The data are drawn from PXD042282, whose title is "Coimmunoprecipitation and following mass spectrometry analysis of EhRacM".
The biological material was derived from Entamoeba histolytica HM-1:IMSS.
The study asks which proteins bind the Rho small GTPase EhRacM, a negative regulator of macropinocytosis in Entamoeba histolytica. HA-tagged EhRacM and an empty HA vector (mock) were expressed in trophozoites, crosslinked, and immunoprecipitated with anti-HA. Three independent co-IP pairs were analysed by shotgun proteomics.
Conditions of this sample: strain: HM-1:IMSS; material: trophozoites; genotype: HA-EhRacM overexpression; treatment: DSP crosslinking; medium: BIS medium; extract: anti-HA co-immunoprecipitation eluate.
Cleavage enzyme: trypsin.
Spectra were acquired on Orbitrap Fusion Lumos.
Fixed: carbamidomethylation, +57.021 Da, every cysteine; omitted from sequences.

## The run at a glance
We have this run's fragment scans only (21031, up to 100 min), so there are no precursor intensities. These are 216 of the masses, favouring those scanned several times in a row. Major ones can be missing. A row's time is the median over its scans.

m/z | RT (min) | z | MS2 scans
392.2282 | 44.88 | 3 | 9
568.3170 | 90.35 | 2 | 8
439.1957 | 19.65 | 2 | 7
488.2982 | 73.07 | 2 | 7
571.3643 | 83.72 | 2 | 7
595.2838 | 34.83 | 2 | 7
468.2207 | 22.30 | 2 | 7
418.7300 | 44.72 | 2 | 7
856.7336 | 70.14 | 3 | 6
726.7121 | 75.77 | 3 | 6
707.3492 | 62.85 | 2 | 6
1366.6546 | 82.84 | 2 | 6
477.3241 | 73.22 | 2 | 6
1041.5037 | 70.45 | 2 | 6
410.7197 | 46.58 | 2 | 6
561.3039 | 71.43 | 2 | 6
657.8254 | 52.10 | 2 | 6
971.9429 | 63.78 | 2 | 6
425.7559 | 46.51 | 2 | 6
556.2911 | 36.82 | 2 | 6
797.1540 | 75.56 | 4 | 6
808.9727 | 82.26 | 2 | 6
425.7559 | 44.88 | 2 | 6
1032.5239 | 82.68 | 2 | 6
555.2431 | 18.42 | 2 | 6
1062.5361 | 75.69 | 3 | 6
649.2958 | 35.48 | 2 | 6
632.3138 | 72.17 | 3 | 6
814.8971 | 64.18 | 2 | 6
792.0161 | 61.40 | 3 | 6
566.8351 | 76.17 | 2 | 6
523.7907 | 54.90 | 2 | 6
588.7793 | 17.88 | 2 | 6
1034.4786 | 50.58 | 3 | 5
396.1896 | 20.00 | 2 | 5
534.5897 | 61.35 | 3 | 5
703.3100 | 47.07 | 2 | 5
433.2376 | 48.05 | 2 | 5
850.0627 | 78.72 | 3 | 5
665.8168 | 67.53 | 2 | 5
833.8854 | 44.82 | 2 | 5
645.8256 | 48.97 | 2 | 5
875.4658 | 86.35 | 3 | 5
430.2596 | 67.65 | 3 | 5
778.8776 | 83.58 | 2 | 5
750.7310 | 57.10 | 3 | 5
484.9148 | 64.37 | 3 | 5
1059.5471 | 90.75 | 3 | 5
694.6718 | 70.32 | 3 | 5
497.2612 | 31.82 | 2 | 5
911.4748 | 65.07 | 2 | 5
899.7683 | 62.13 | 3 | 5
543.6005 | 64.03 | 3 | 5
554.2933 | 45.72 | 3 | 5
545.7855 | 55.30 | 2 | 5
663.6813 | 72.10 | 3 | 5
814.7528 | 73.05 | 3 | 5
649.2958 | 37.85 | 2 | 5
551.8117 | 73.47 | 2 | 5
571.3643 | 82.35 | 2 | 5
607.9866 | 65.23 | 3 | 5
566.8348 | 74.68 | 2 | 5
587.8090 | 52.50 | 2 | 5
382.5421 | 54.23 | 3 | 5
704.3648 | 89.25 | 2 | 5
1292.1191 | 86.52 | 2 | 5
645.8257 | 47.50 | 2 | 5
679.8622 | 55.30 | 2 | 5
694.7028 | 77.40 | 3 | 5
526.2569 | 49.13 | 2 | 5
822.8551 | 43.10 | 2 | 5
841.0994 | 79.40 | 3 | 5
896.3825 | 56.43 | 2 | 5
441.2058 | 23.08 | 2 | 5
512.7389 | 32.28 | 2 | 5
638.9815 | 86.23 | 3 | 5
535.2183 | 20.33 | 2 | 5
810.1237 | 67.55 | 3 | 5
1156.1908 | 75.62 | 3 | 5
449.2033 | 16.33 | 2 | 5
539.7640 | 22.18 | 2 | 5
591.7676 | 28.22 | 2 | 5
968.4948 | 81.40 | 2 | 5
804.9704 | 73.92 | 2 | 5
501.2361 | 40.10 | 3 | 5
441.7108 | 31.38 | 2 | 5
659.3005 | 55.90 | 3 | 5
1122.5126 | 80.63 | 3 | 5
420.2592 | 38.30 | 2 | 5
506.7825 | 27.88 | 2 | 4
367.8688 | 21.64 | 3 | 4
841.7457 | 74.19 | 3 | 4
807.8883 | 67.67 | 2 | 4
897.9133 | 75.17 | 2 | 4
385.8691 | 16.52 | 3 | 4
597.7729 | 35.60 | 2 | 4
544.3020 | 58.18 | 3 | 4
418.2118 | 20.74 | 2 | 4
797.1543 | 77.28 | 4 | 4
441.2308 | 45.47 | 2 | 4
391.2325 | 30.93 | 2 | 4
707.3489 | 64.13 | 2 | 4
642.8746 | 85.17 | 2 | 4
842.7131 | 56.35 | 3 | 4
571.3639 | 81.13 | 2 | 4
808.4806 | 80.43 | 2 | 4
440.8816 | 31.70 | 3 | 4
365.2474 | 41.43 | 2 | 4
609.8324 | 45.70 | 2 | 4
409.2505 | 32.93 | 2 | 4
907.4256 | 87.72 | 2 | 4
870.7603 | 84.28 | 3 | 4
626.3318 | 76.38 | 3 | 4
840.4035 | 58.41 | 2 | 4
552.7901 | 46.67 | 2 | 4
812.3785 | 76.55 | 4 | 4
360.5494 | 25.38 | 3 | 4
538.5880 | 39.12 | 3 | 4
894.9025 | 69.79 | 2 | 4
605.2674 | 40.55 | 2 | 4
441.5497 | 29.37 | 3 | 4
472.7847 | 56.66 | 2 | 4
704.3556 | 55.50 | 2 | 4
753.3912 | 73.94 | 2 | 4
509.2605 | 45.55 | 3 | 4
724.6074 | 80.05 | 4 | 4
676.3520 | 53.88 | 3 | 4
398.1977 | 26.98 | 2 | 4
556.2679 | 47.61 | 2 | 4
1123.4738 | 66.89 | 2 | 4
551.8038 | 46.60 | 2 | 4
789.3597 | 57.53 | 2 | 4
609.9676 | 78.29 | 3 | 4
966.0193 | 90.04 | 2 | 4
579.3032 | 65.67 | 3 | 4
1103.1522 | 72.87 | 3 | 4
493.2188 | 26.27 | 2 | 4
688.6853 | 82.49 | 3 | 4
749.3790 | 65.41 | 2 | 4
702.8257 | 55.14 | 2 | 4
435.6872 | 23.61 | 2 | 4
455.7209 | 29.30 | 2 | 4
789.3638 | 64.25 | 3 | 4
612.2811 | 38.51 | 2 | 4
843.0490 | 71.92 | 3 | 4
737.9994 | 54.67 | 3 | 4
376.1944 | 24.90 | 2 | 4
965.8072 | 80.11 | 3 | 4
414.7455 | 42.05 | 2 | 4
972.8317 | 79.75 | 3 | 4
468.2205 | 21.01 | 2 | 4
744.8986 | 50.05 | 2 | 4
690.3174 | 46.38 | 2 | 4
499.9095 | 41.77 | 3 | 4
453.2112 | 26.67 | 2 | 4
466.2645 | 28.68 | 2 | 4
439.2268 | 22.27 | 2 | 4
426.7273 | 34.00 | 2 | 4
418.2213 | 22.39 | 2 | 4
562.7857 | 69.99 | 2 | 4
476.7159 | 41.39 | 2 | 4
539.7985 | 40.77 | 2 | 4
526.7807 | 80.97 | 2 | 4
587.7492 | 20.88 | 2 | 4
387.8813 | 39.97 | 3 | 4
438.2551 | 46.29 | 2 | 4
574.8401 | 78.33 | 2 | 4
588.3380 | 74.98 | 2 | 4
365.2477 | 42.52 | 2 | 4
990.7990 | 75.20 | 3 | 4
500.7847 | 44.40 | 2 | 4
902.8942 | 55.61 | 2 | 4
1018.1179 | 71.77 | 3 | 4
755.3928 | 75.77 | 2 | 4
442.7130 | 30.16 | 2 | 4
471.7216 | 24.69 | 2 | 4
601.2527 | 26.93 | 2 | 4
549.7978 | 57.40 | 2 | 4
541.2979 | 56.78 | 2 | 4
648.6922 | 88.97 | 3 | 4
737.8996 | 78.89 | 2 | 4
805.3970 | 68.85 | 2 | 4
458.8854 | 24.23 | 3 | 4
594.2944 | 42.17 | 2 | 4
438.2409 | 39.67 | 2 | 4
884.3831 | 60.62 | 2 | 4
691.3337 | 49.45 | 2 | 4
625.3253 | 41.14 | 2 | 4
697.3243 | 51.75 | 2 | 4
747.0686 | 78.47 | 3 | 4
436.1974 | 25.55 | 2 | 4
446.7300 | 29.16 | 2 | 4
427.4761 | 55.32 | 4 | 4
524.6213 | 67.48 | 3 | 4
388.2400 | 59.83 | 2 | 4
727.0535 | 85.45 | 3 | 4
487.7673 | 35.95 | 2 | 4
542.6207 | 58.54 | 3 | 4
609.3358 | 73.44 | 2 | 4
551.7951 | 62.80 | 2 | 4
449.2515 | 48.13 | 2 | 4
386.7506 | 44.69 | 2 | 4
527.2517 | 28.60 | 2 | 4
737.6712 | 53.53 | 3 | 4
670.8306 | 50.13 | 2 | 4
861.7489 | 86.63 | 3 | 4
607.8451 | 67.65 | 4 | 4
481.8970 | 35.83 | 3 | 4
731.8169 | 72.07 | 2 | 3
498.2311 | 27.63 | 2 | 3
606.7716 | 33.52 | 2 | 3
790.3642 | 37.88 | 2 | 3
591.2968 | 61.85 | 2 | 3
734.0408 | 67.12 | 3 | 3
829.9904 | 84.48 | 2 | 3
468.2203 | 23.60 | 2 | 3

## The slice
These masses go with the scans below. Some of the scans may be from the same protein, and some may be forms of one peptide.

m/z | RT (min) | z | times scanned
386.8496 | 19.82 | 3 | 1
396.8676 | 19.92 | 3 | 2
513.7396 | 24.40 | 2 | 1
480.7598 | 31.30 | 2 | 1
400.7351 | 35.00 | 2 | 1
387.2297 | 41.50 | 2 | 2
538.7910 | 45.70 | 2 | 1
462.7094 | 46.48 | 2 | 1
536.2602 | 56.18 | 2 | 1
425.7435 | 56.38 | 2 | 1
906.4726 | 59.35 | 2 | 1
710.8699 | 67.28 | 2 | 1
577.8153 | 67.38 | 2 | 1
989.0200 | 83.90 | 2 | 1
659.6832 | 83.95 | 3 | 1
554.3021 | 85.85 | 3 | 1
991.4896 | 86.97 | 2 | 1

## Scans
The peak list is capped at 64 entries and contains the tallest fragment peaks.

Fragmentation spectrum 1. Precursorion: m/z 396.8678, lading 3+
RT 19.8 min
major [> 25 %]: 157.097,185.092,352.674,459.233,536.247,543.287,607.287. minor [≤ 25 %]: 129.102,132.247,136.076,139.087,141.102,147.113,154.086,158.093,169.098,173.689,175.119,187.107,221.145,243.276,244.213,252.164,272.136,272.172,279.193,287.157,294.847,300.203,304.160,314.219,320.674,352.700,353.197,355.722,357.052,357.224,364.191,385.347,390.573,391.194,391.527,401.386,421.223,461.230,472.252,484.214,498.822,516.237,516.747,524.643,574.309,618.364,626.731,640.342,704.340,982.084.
ID: RDPDNYRPR
Estimated probability: 99%
Ion assignments: Imm-Y (136.076) | y1-NH3 (158.093) | y1 (175.119) | b2 (272.136) | y2 (272.172) | y5 2+ (353.197) | prec-NH3 3+ (391.194) | prec-NH3 3+ isotope (391.527) | y7 2+ (459.233) | b4 (484.214) | y8 2+ (516.747) | y4-NH3 (574.309)
Apparently also in the isolation window: SPADM(ox)VR, 2+, precursor 396.19. Ions: b2 (185.092) | y3 (421.223) | y4 (536.247) | y5 (607.287) | y6 (704.340)

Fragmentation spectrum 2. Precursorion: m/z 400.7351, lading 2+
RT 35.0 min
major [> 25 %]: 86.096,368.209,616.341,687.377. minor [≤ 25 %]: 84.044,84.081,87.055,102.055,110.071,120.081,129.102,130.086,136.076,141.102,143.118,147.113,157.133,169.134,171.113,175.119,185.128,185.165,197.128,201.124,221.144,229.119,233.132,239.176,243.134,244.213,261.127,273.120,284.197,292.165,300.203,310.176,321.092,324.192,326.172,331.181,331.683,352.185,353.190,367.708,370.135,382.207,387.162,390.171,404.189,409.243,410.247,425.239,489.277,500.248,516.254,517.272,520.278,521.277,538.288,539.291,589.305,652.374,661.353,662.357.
ID: IAVINDR
Estimated probability: 99%
Ion assignments: Imm-L/I (86.096) | Imm-N (87.055) | internal AV-CO (143.118) | a2 (157.133) | internal AV (171.113) | y1 (175.119) | b2 (185.128) | y2-NH3 (273.120) | b3 (284.197) | y3-NH3 (387.162) | y3 (404.189) | y4-NH3 (500.248) | y4 (517.272) | y5 (616.341) | y6 (687.377)

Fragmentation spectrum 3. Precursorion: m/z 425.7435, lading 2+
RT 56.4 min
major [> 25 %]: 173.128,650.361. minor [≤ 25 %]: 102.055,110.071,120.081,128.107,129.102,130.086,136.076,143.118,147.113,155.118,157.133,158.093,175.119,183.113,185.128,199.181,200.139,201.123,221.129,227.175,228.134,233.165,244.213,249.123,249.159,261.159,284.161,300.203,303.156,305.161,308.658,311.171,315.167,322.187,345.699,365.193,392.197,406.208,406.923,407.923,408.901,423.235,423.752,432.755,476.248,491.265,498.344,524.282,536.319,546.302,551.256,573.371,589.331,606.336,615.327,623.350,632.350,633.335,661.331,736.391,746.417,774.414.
ID: SLNITFR
Estimated probability: 99%
Ion assignments: Imm-F (120.081) | y1-NH3 (158.093) | a2 (173.128) | y1 (175.119) | b2-H2O (183.113) | internal LN-CO (200.139) | b2 (201.123) | internal TF-CO (221.129) | internal LN (228.134) | internal TF (249.123) | y2-NH3 (305.161) | b3 (315.167) | y2 (322.187) | y3-NH3 (406.208) | y3 (423.235) | internal NITF (476.248) | y4 (536.319) | y5-H2O (632.350) | y5-NH3 (633.335) | y5 (650.361) | y6-NH3 (746.417)

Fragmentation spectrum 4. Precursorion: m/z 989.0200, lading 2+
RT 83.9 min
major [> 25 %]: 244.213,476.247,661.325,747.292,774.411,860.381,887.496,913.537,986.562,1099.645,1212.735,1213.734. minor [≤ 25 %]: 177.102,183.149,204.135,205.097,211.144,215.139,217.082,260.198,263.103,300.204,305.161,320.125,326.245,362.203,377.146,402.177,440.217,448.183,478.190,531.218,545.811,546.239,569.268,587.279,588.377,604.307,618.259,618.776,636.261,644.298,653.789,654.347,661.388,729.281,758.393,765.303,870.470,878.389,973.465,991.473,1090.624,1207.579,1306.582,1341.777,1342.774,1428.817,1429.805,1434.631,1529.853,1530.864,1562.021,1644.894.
ID: AGGFDTSEIIVLLGQNGTGK
Estimated probability: 99%
Ion assignments: internal GF-CO (177.102) | y2 (204.135) | internal GF (205.097) | internal DT (217.082) | internal FD (263.103) | internal GFD (320.125) | internal IIV (326.245) | y4 (362.203) | internal GGFD (377.146) | b5 (448.183) | y5 (476.247) | b6-H2O (531.218) | y6-NH3 (587.279) | y6 (604.307) | b7-H2O (618.259) | b7 (636.261) | y7-NH3 (644.298) | y7 (661.325) | b8-H2O (747.292) | b8 (765.303) | y8 (774.411) | b9-H2O (860.381) | y9-NH3 (870.470) | b9 (878.389) | y9 (887.496) | b10-H2O (973.465) | y10 (986.562) | b10 (991.473) | y11 (1099.645) | y12 (1212.735) | y12 isotope (1213.734) | y13 (1341.777) | y13 isotope (1342.774) | y14 (1428.817) | y15 (1529.853) | y15 isotope (1530.864) | y16 (1644.894)

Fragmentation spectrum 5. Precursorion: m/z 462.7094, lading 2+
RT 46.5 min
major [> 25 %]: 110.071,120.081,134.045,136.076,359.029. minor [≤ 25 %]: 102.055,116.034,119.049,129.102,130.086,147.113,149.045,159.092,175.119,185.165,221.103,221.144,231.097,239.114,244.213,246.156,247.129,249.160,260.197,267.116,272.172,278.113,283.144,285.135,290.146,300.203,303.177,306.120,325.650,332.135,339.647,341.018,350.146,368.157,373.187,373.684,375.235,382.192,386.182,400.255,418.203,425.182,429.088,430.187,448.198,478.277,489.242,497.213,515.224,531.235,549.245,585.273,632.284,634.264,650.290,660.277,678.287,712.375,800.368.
ID: YFHTELD
Estimated probability: 90%
Ion assignments: Imm-E (102.055) | Imm-H (110.071) | y1-H2O (116.034) | Imm-F (120.081) | y1 (134.045) | Imm-Y (136.076) | internal HT-H2O (221.103) | internal TE (231.097) | internal HT (239.114) | y2 (247.129) | a2 (283.144) | internal FH (285.135) | b5 2+ (339.647) | internal HTE-H2O (350.146) | internal HTE (368.157) | internal FHT (386.182) | b3-H2O (430.187) | b3 (448.198) | internal FHTE (515.224) | b4-H2O (531.235) | b4 (549.245) | a5 (650.290) | b5-H2O (660.277) | b5 (678.287)

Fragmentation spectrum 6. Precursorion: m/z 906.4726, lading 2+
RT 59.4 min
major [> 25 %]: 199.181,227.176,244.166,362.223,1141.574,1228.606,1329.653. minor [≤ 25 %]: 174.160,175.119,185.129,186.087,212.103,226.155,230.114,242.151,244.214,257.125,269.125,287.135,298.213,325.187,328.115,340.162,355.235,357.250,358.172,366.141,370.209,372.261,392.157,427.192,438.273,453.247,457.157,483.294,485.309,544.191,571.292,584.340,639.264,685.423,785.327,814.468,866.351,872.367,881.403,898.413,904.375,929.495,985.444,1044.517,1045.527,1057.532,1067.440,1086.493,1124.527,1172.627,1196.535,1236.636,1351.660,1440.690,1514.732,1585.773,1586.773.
ID: LLAGQTSPDDESIQLPK
Estimated probability: 99%
Ion assignments: internal LA (185.129) | internal GQ (186.087) | a2 (199.181) | internal QT-H2O (212.103) | y2-H2O (226.155) | b2 (227.176) | internal QT (230.114) | internal IQ (242.151) | y2 (244.166) | internal AGQ (257.125) | internal GQT-H2O (269.125) | internal GQT (287.135) | b3 (298.213) | internal PDD (328.115) | b4 (355.235) | y3 (357.250) | internal AGQT (358.172) | internal LAGQ (370.209) | internal PDDE (457.157) | b5 (483.294) | y4 (485.309) | internal PDDES (544.191) | y10 2+ (571.292) | b6 (584.340) | y6 (685.423) | y7 (814.468) | y8 (929.495) | y9 (1044.517) | y9 isotope (1045.527) | y10 (1141.574) | b12-H2O (1196.535) | y11 (1228.606) | y12 (1329.653) | y13-NH3 (1440.690) | y14 (1514.732) | y15 (1585.773) | y15 isotope (1586.773)

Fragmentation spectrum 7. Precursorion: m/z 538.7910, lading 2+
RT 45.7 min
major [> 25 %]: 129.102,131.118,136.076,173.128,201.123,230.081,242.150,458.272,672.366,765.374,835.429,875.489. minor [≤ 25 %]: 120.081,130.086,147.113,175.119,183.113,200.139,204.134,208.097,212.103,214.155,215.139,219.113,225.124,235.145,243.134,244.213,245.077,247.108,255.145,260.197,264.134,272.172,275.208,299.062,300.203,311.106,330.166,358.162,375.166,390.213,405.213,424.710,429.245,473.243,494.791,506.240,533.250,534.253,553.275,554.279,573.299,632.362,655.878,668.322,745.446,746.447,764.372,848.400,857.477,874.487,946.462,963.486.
ID: IQYVDSVPR
Estimated probability: 99%
Ion assignments: Imm-Y (136.076) | y1 (175.119) | a2 (214.155) | b2-NH3 (225.124) | b2 (242.150) | y2-NH3 (255.145) | y2 (272.172) | b3 (405.213) | y4 (458.272) | y8-H2O 2+ (473.243) | y5 (573.299) | y6 (672.366) | y7 (835.429) | y8-NH3 (946.462) | y8 (963.486)

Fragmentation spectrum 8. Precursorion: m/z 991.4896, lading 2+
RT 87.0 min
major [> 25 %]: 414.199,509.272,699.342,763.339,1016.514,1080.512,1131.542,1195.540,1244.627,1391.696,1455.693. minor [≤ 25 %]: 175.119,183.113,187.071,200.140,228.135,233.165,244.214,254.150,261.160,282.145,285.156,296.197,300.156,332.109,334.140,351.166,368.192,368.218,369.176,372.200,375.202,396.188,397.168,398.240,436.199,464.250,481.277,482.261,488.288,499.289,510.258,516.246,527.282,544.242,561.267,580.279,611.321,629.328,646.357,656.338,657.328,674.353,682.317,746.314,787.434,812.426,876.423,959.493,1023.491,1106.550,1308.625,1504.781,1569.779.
ID: EGINIFLDGFIPTENM(ox)R
Estimated probability: 99%
Ion assignments: y1 (175.119) | b2 (187.071) | internal IN-CO (200.140) | internal IN (228.135) | internal IF-CO (233.165) | internal IF (261.160) | b3-H2O (282.145) | internal GIN (285.156) | b3 (300.156) | y3-CH4SO (372.200) | internal NIF (375.202) | b4-H2O (396.188) | b4-NH3 (397.168) | internal GINI (398.240) | b4 (414.199) | y3 (436.199) | internal INIF (488.288) | a5 (499.289) | b5-H2O (509.272) | b5-NH3 (510.258) | b5 (527.282) | a6 (646.357) | b6-H2O (656.338) | b6-NH3 (657.328) | b6 (674.353) | y6-CH4SO (699.342) | y6-NH3 (746.314) | y6 (763.339) | b7 (787.434) | y7-CH4SO (812.426) | y7 (876.423) | y8-CH4SO (959.493) | y9-CH4SO (1016.514) | y8 (1023.491) | y9 (1080.512) | b10 (1106.550) | y10-CH4SO (1131.542) | y10 (1195.540) | y11-CH4SO (1244.627) | y11 (1308.625) | y12-CH4SO (1391.696) | y12 (1455.693) | y13-CH4SO (1504.781)

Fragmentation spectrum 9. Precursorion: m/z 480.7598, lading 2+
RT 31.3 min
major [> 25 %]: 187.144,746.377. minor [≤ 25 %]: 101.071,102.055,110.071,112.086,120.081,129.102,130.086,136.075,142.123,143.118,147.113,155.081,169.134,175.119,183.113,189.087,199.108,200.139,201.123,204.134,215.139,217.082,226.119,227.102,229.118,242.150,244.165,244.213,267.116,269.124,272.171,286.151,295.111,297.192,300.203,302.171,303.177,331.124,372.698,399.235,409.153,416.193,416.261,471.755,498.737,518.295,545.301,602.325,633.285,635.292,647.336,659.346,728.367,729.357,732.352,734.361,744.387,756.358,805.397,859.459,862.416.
ID: TLSGGELQR
Estimated probability: 99%
Ion assignments: Imm-Q (101.071) | Imm-E (102.055) | Imm-R-NH3 (112.086) | y1 (175.119) | internal LS-H2O (183.113) | a2 (187.144) | internal LS (201.123) | b2 (215.139) | internal LQ (242.150) | y2-NH3 (286.151) | b3 (302.171) | y2 (303.177) | internal SGGE (331.124) | y3-NH3 (399.235) | y3 (416.261) | prec-H2O 2+ (471.755) | y4 (545.301) | y5 (602.325) | y6 (659.346) | y7-H2O (728.367) | y7-NH3 (729.357) | y7 (746.377) | y8 (859.459)

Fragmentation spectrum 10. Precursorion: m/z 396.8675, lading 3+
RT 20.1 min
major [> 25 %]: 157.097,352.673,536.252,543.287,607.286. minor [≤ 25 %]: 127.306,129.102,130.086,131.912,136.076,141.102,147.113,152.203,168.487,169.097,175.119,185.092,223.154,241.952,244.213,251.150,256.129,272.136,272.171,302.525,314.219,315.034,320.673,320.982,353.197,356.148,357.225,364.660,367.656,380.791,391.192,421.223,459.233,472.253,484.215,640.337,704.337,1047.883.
The same precursor as scan 1 and at about the same time. The peaks in common include scan 1's b2, b4, y1, y2, y5 2+ and y7 2+.
ID: RDPDNYRPR
Estimated probability: 90%
Ion assignments: Imm-Y (136.076) | y1 (175.119) | b2 (272.136) | y2 (272.171) | y5 2+ (353.197) | prec-NH3 3+ (391.192) | y7 2+ (459.233) | b4 (484.215)
Apparently also in the isolation window: SPADM(ox)VR, 2+, precursor 396.19. Ions: b2 (185.092) | b3 (256.129) | y3 (421.223) | y4 (536.252) | y5 (607.286) | y6 (704.337)

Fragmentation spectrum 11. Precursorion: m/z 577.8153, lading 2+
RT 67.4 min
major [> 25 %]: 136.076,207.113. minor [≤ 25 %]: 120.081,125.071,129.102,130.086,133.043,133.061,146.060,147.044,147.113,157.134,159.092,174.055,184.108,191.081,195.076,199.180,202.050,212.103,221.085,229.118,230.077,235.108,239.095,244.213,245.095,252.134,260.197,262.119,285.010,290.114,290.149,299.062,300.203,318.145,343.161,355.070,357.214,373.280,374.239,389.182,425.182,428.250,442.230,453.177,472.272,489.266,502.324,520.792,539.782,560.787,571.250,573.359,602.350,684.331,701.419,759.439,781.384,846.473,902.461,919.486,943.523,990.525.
ID: NPPSWAEIIK
Estimated probability: 99%
Ion assignments: y1-H2O (129.102) | y1-NH3 (130.086) | y1 (147.113) | Imm-W (159.092) | a2 (184.108) | b2-NH3 (195.076) | b2 (212.103) | y2 (260.197) | y3 (373.280) | y4 (502.324) | y9 2+ (520.792) | y5 (573.359) | y6 (759.439) | y7 (846.473) | y8 (943.523)

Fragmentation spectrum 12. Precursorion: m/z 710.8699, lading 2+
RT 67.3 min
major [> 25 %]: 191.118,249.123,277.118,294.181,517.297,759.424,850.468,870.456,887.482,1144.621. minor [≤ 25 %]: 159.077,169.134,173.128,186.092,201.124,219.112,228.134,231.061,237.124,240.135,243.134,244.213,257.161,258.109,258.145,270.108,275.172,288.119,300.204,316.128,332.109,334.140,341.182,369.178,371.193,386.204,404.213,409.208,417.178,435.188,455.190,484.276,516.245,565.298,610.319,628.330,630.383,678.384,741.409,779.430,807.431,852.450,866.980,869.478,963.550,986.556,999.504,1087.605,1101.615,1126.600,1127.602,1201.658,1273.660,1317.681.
ID: FEGTVQELLEQK
Estimated probability: 99%
Ion assignments: internal GT (159.077) | internal TV-CO (173.128) | internal TV (201.124) | internal VQ (228.134) | internal EL (243.134) | a2 (249.123) | y2-H2O (257.161) | internal QE (258.109) | y2-NH3 (258.145) | internal EGT-H2O (270.108) | y2 (275.172) | b2 (277.118) | internal EGT (288.119) | b3-H2O (316.128) | b3 (334.140) | internal QEL (371.193) | y3-H2O (386.204) | y3 (404.213) | b4-H2O (417.178) | b4 (435.188) | internal QELL (484.276) | b5-H2O (516.245) | y4 (517.297) | y11-H2O 2+ (628.330) | y5 (630.383) | y6-H2O (741.409) | y6 (759.424) | y7-H2O (869.478) | y7-NH3 (870.456) | y7 (887.482) | y8 (986.556) | y9 (1087.605) | y10-H2O (1126.600) | y10-NH3 (1127.602) | y10 (1144.621) | y11 (1273.660)
Apparently also in the isolation window: FADDTYTDTHIATIGVDFK, 3+, precursor 710.67. Ions: b2 (219.112) | y2 (294.181) | y3 (409.208) | y5 (565.298) | y6 (678.384) | y7 (779.430) | y8 (850.468) | y9 (963.550) | y11 (1201.658)

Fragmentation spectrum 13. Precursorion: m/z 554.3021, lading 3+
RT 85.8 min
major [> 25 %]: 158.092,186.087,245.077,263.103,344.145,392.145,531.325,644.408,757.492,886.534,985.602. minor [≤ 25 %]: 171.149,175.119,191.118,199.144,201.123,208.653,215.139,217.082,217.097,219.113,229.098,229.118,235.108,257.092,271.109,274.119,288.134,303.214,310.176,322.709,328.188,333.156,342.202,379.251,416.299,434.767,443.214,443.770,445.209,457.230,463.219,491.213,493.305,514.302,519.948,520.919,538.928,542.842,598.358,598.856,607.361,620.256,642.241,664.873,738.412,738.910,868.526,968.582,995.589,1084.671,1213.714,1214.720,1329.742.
ID: NAFDEVVEILDIKR
Estimated probability: 99%
Ion assignments: a2 (158.092) | internal VV-CO (171.149) | y1 (175.119) | b2 (186.087) | internal AF-CO (191.118) | internal VV (199.144) | internal EV-CO (201.123) | y3 2+ (208.653) | internal DE-CO (217.082) | internal AF (219.113) | internal EV (229.118) | internal FD-CO (235.108) | internal DE (245.077) | internal FD (263.103) | y2 (303.214) | internal EVV-H2O (310.176) | y5 2+ (322.709) | internal EVV (328.188) | b3 (333.156) | internal VEI (342.202) | internal DEV (344.145) | y6 2+ (379.251) | internal FDE (392.145) | y3 (416.299) | y7-H2O 2+ (434.767) | internal DEVV (443.214) | y7 2+ (443.770) | internal EVVE (457.230) | internal FDEV (491.213) | y8 2+ (493.305) | y4-NH3 (514.302) | y4 (531.325) | y9 2+ (542.842) | y10-H2O 2+ (598.358) | y10-H2O 2+ isotope (598.856) | y10 2+ (607.361) | y5 (644.408) | y11 2+ (664.873) | y12 2+ (738.412) | y6 (757.492) | y7-H2O (868.526) | y7 (886.534) | y8-NH3 (968.582) | y8 (985.602) | y9 (1084.671) | y10 (1213.714) | y10 isotope (1214.720)

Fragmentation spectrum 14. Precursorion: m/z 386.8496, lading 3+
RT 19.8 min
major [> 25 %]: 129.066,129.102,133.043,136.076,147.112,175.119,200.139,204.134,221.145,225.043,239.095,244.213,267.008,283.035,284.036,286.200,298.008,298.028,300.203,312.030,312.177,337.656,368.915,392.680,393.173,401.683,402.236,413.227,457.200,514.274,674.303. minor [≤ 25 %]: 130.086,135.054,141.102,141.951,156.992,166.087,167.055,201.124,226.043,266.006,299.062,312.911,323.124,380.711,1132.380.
ID: NLEQCTTHR
Estimated probability: 99%
Ion assignments: Imm-C(cam) (133.043) | y1 (175.119) | a2 (200.139) | y2 (312.177) | y5 2+ (337.656) | y6-H2O 2+ (392.680) | y6-NH3 2+ (393.173) | y6 2+ (401.683) | y3 (413.227) | y7-H2O 2+ (457.200) | y4 (514.274) | y5 (674.303)

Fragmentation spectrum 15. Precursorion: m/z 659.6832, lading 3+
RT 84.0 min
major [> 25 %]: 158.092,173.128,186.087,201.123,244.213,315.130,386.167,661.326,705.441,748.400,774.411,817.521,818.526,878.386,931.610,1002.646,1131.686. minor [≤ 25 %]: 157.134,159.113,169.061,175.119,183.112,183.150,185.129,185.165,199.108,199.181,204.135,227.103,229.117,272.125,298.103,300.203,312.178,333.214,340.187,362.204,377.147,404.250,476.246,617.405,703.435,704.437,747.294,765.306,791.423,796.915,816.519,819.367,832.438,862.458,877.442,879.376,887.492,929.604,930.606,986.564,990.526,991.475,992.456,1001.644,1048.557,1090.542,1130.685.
Same neutral mass as scan 4, at another charge and at about the same time. Shared peaks include scan 4's b10, y2, y4, y5, y7, y8, y9 and y10.
ID: AGGFDTSEIIVLLGQNGTGK
Estimated probability: 99%
Ion assignments: a3 (158.092) | b3 (186.087) | y2 (204.135) | y4 (362.204) | internal GGFD (377.147) | y5 (476.246) | y7 (661.326) | b8-H2O (747.294) | b8 (765.306) | y8 (774.411) | b9 (878.386) | y9 (887.492) | y10 (986.564) | b10 (991.475) | b11 (1090.542)

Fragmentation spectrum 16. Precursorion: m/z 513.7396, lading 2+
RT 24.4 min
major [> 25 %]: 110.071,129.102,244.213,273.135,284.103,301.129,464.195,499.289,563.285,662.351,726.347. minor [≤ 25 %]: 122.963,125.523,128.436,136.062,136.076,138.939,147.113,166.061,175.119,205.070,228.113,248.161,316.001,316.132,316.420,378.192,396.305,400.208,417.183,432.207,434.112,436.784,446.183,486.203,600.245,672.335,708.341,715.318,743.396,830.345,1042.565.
ID: YHYPAM(ox)TK
Estimated probability: 99%
Ion assignments: Imm-H (110.071) | y1-H2O (129.102) | Imm-Y (136.076) | y1 (147.113) | y2 (248.161) | a2 (273.135) | b2 (301.129) | internal PAM(ox) (316.132) | y7-CH4SO 2+ (400.208) | internal PAM(ox)T (417.183) | y7 2+ (432.207) | b3-H2O (446.183) | b3 (464.195) | y5-CH4SO (499.289) | y5 (563.285) | y6-CH4SO (662.351) | y6-H2O (708.341) | b6-CH4SO (715.318) | y6 (726.347)

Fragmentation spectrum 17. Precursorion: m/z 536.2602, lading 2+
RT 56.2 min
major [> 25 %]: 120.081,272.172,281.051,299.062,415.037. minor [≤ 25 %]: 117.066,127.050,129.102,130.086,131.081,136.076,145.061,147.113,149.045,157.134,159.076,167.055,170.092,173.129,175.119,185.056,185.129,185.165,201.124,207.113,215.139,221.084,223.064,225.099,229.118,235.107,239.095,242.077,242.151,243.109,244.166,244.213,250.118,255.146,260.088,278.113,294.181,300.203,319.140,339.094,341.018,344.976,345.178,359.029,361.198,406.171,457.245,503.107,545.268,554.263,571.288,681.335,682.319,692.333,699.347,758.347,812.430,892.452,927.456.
ID: GSDLQNYFK
Estimated probability: 99%
Ion assignments: a2 (117.066) | Imm-F (120.081) | b2-H2O (127.050) | y1-H2O (129.102) | y1-NH3 (130.086) | Imm-Y (136.076) | b2 (145.061) | y1 (147.113) | b3-H2O (242.077) | b3 (260.088) | y2 (294.181) | internal QNY (406.171) | y3 (457.245) | y4-NH3 (554.263) | y4 (571.288) | y5-NH3 (682.319) | y5 (699.347) | y6 (812.430) | y7 (927.456)

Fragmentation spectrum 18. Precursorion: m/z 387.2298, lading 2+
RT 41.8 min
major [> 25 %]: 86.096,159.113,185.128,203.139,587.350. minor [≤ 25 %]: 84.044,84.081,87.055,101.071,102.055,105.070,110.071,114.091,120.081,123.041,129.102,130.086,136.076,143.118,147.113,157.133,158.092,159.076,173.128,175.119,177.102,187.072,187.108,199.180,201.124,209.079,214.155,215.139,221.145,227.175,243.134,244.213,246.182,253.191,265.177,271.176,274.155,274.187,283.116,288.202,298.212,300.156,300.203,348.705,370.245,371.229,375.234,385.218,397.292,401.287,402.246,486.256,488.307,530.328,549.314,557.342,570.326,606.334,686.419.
ID: SVGEILR
Estimated probability: 99%
Ion assignments: Imm-E-H2O (84.044) | Imm-L/I (86.096) | Imm-E (102.055) | y1-NH3 (158.092) | internal GE-CO (159.076) | a2 (159.113) | y1 (175.119) | internal GE (187.072) | b2 (187.108) | internal IL-CO (199.180) | internal EI-CO (215.139) | internal IL (227.175) | internal EI (243.134) | y2-NH3 (271.176) | y2 (288.202) | internal GEI (300.156) | y3 (401.287) | b5 (486.256) | y4 (530.328) | y5-NH3 (570.326) | y5 (587.350) | y6 (686.419)

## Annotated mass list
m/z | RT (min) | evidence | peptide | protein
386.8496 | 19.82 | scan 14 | NLEQCTTHR | RNAseL inhibitor-like protein, putative (B1N3P0)
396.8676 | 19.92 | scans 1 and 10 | RDPDNYRPR | RNAseL inhibitor-like protein, putative (B1N3P0)
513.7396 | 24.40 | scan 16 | YHYPAM(ox)TK | RNAseL inhibitor-like protein, putative (B1N3P0)
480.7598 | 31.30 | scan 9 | TLSGGELQR | RNAseL inhibitor-like protein, putative (B1N3P0)
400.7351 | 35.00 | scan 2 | IAVINDR | RNAseL inhibitor-like protein, putative (B1N3P0)
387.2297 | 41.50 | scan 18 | SVGEILR | RNAseL inhibitor-like protein, putative (B1N3P0)
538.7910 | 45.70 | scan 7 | IQYVDSVPR | RNAseL inhibitor-like protein, putative (B1N3P0)
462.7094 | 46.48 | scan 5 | YFHTELD | RNAseL inhibitor-like protein, putative (B1N3P0)
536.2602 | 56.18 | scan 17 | GSDLQNYFK | RNAseL inhibitor-like protein, putative (B1N3P0)
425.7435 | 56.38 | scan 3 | SLNITFR | RNAseL inhibitor-like protein, putative (B1N3P0)
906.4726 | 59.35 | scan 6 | LLAGQTSPDDESIQLPK | RNAseL inhibitor-like protein, putative (B1N3P0)
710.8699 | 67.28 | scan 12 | FEGTVQELLEQK | RNAseL inhibitor-like protein, putative (B1N3P0)
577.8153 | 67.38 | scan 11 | NPPSWAEIIK | RNAseL inhibitor-like protein, putative (B1N3P0)
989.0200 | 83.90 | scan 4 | AGGFDTSEIIVLLGQNGTGK | RNAseL inhibitor-like protein, putative (B1N3P0)
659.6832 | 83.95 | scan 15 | AGGFDTSEIIVLLGQNGTGK | RNAseL inhibitor-like protein, putative (B1N3P0)
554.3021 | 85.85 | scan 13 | NAFDEVVEILDIKR | RNAseL inhibitor-like protein, putative (B1N3P0)
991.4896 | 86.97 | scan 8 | EGINIFLDGFIPTENM(ox)R | RNAseL inhibitor-like protein, putative (B1N3P0)

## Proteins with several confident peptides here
- Scans 1, 2, 3, 4, 5, 6, 7, 8, 9, 10, 11, 12, 13, 14, 15, 16, 17 and 18: 16 peptides of RNAseL inhibitor-like protein, putative (EHI_156200, B1N3P0). These scans cover residues 14-20, 83-91, 141-150, 154-162, 175-183, 190-196, 202-215, 314-330, 398-405, 416-435, 441-457, 471-482, 512-520, 612-627 and 645-651 of its 651 residues.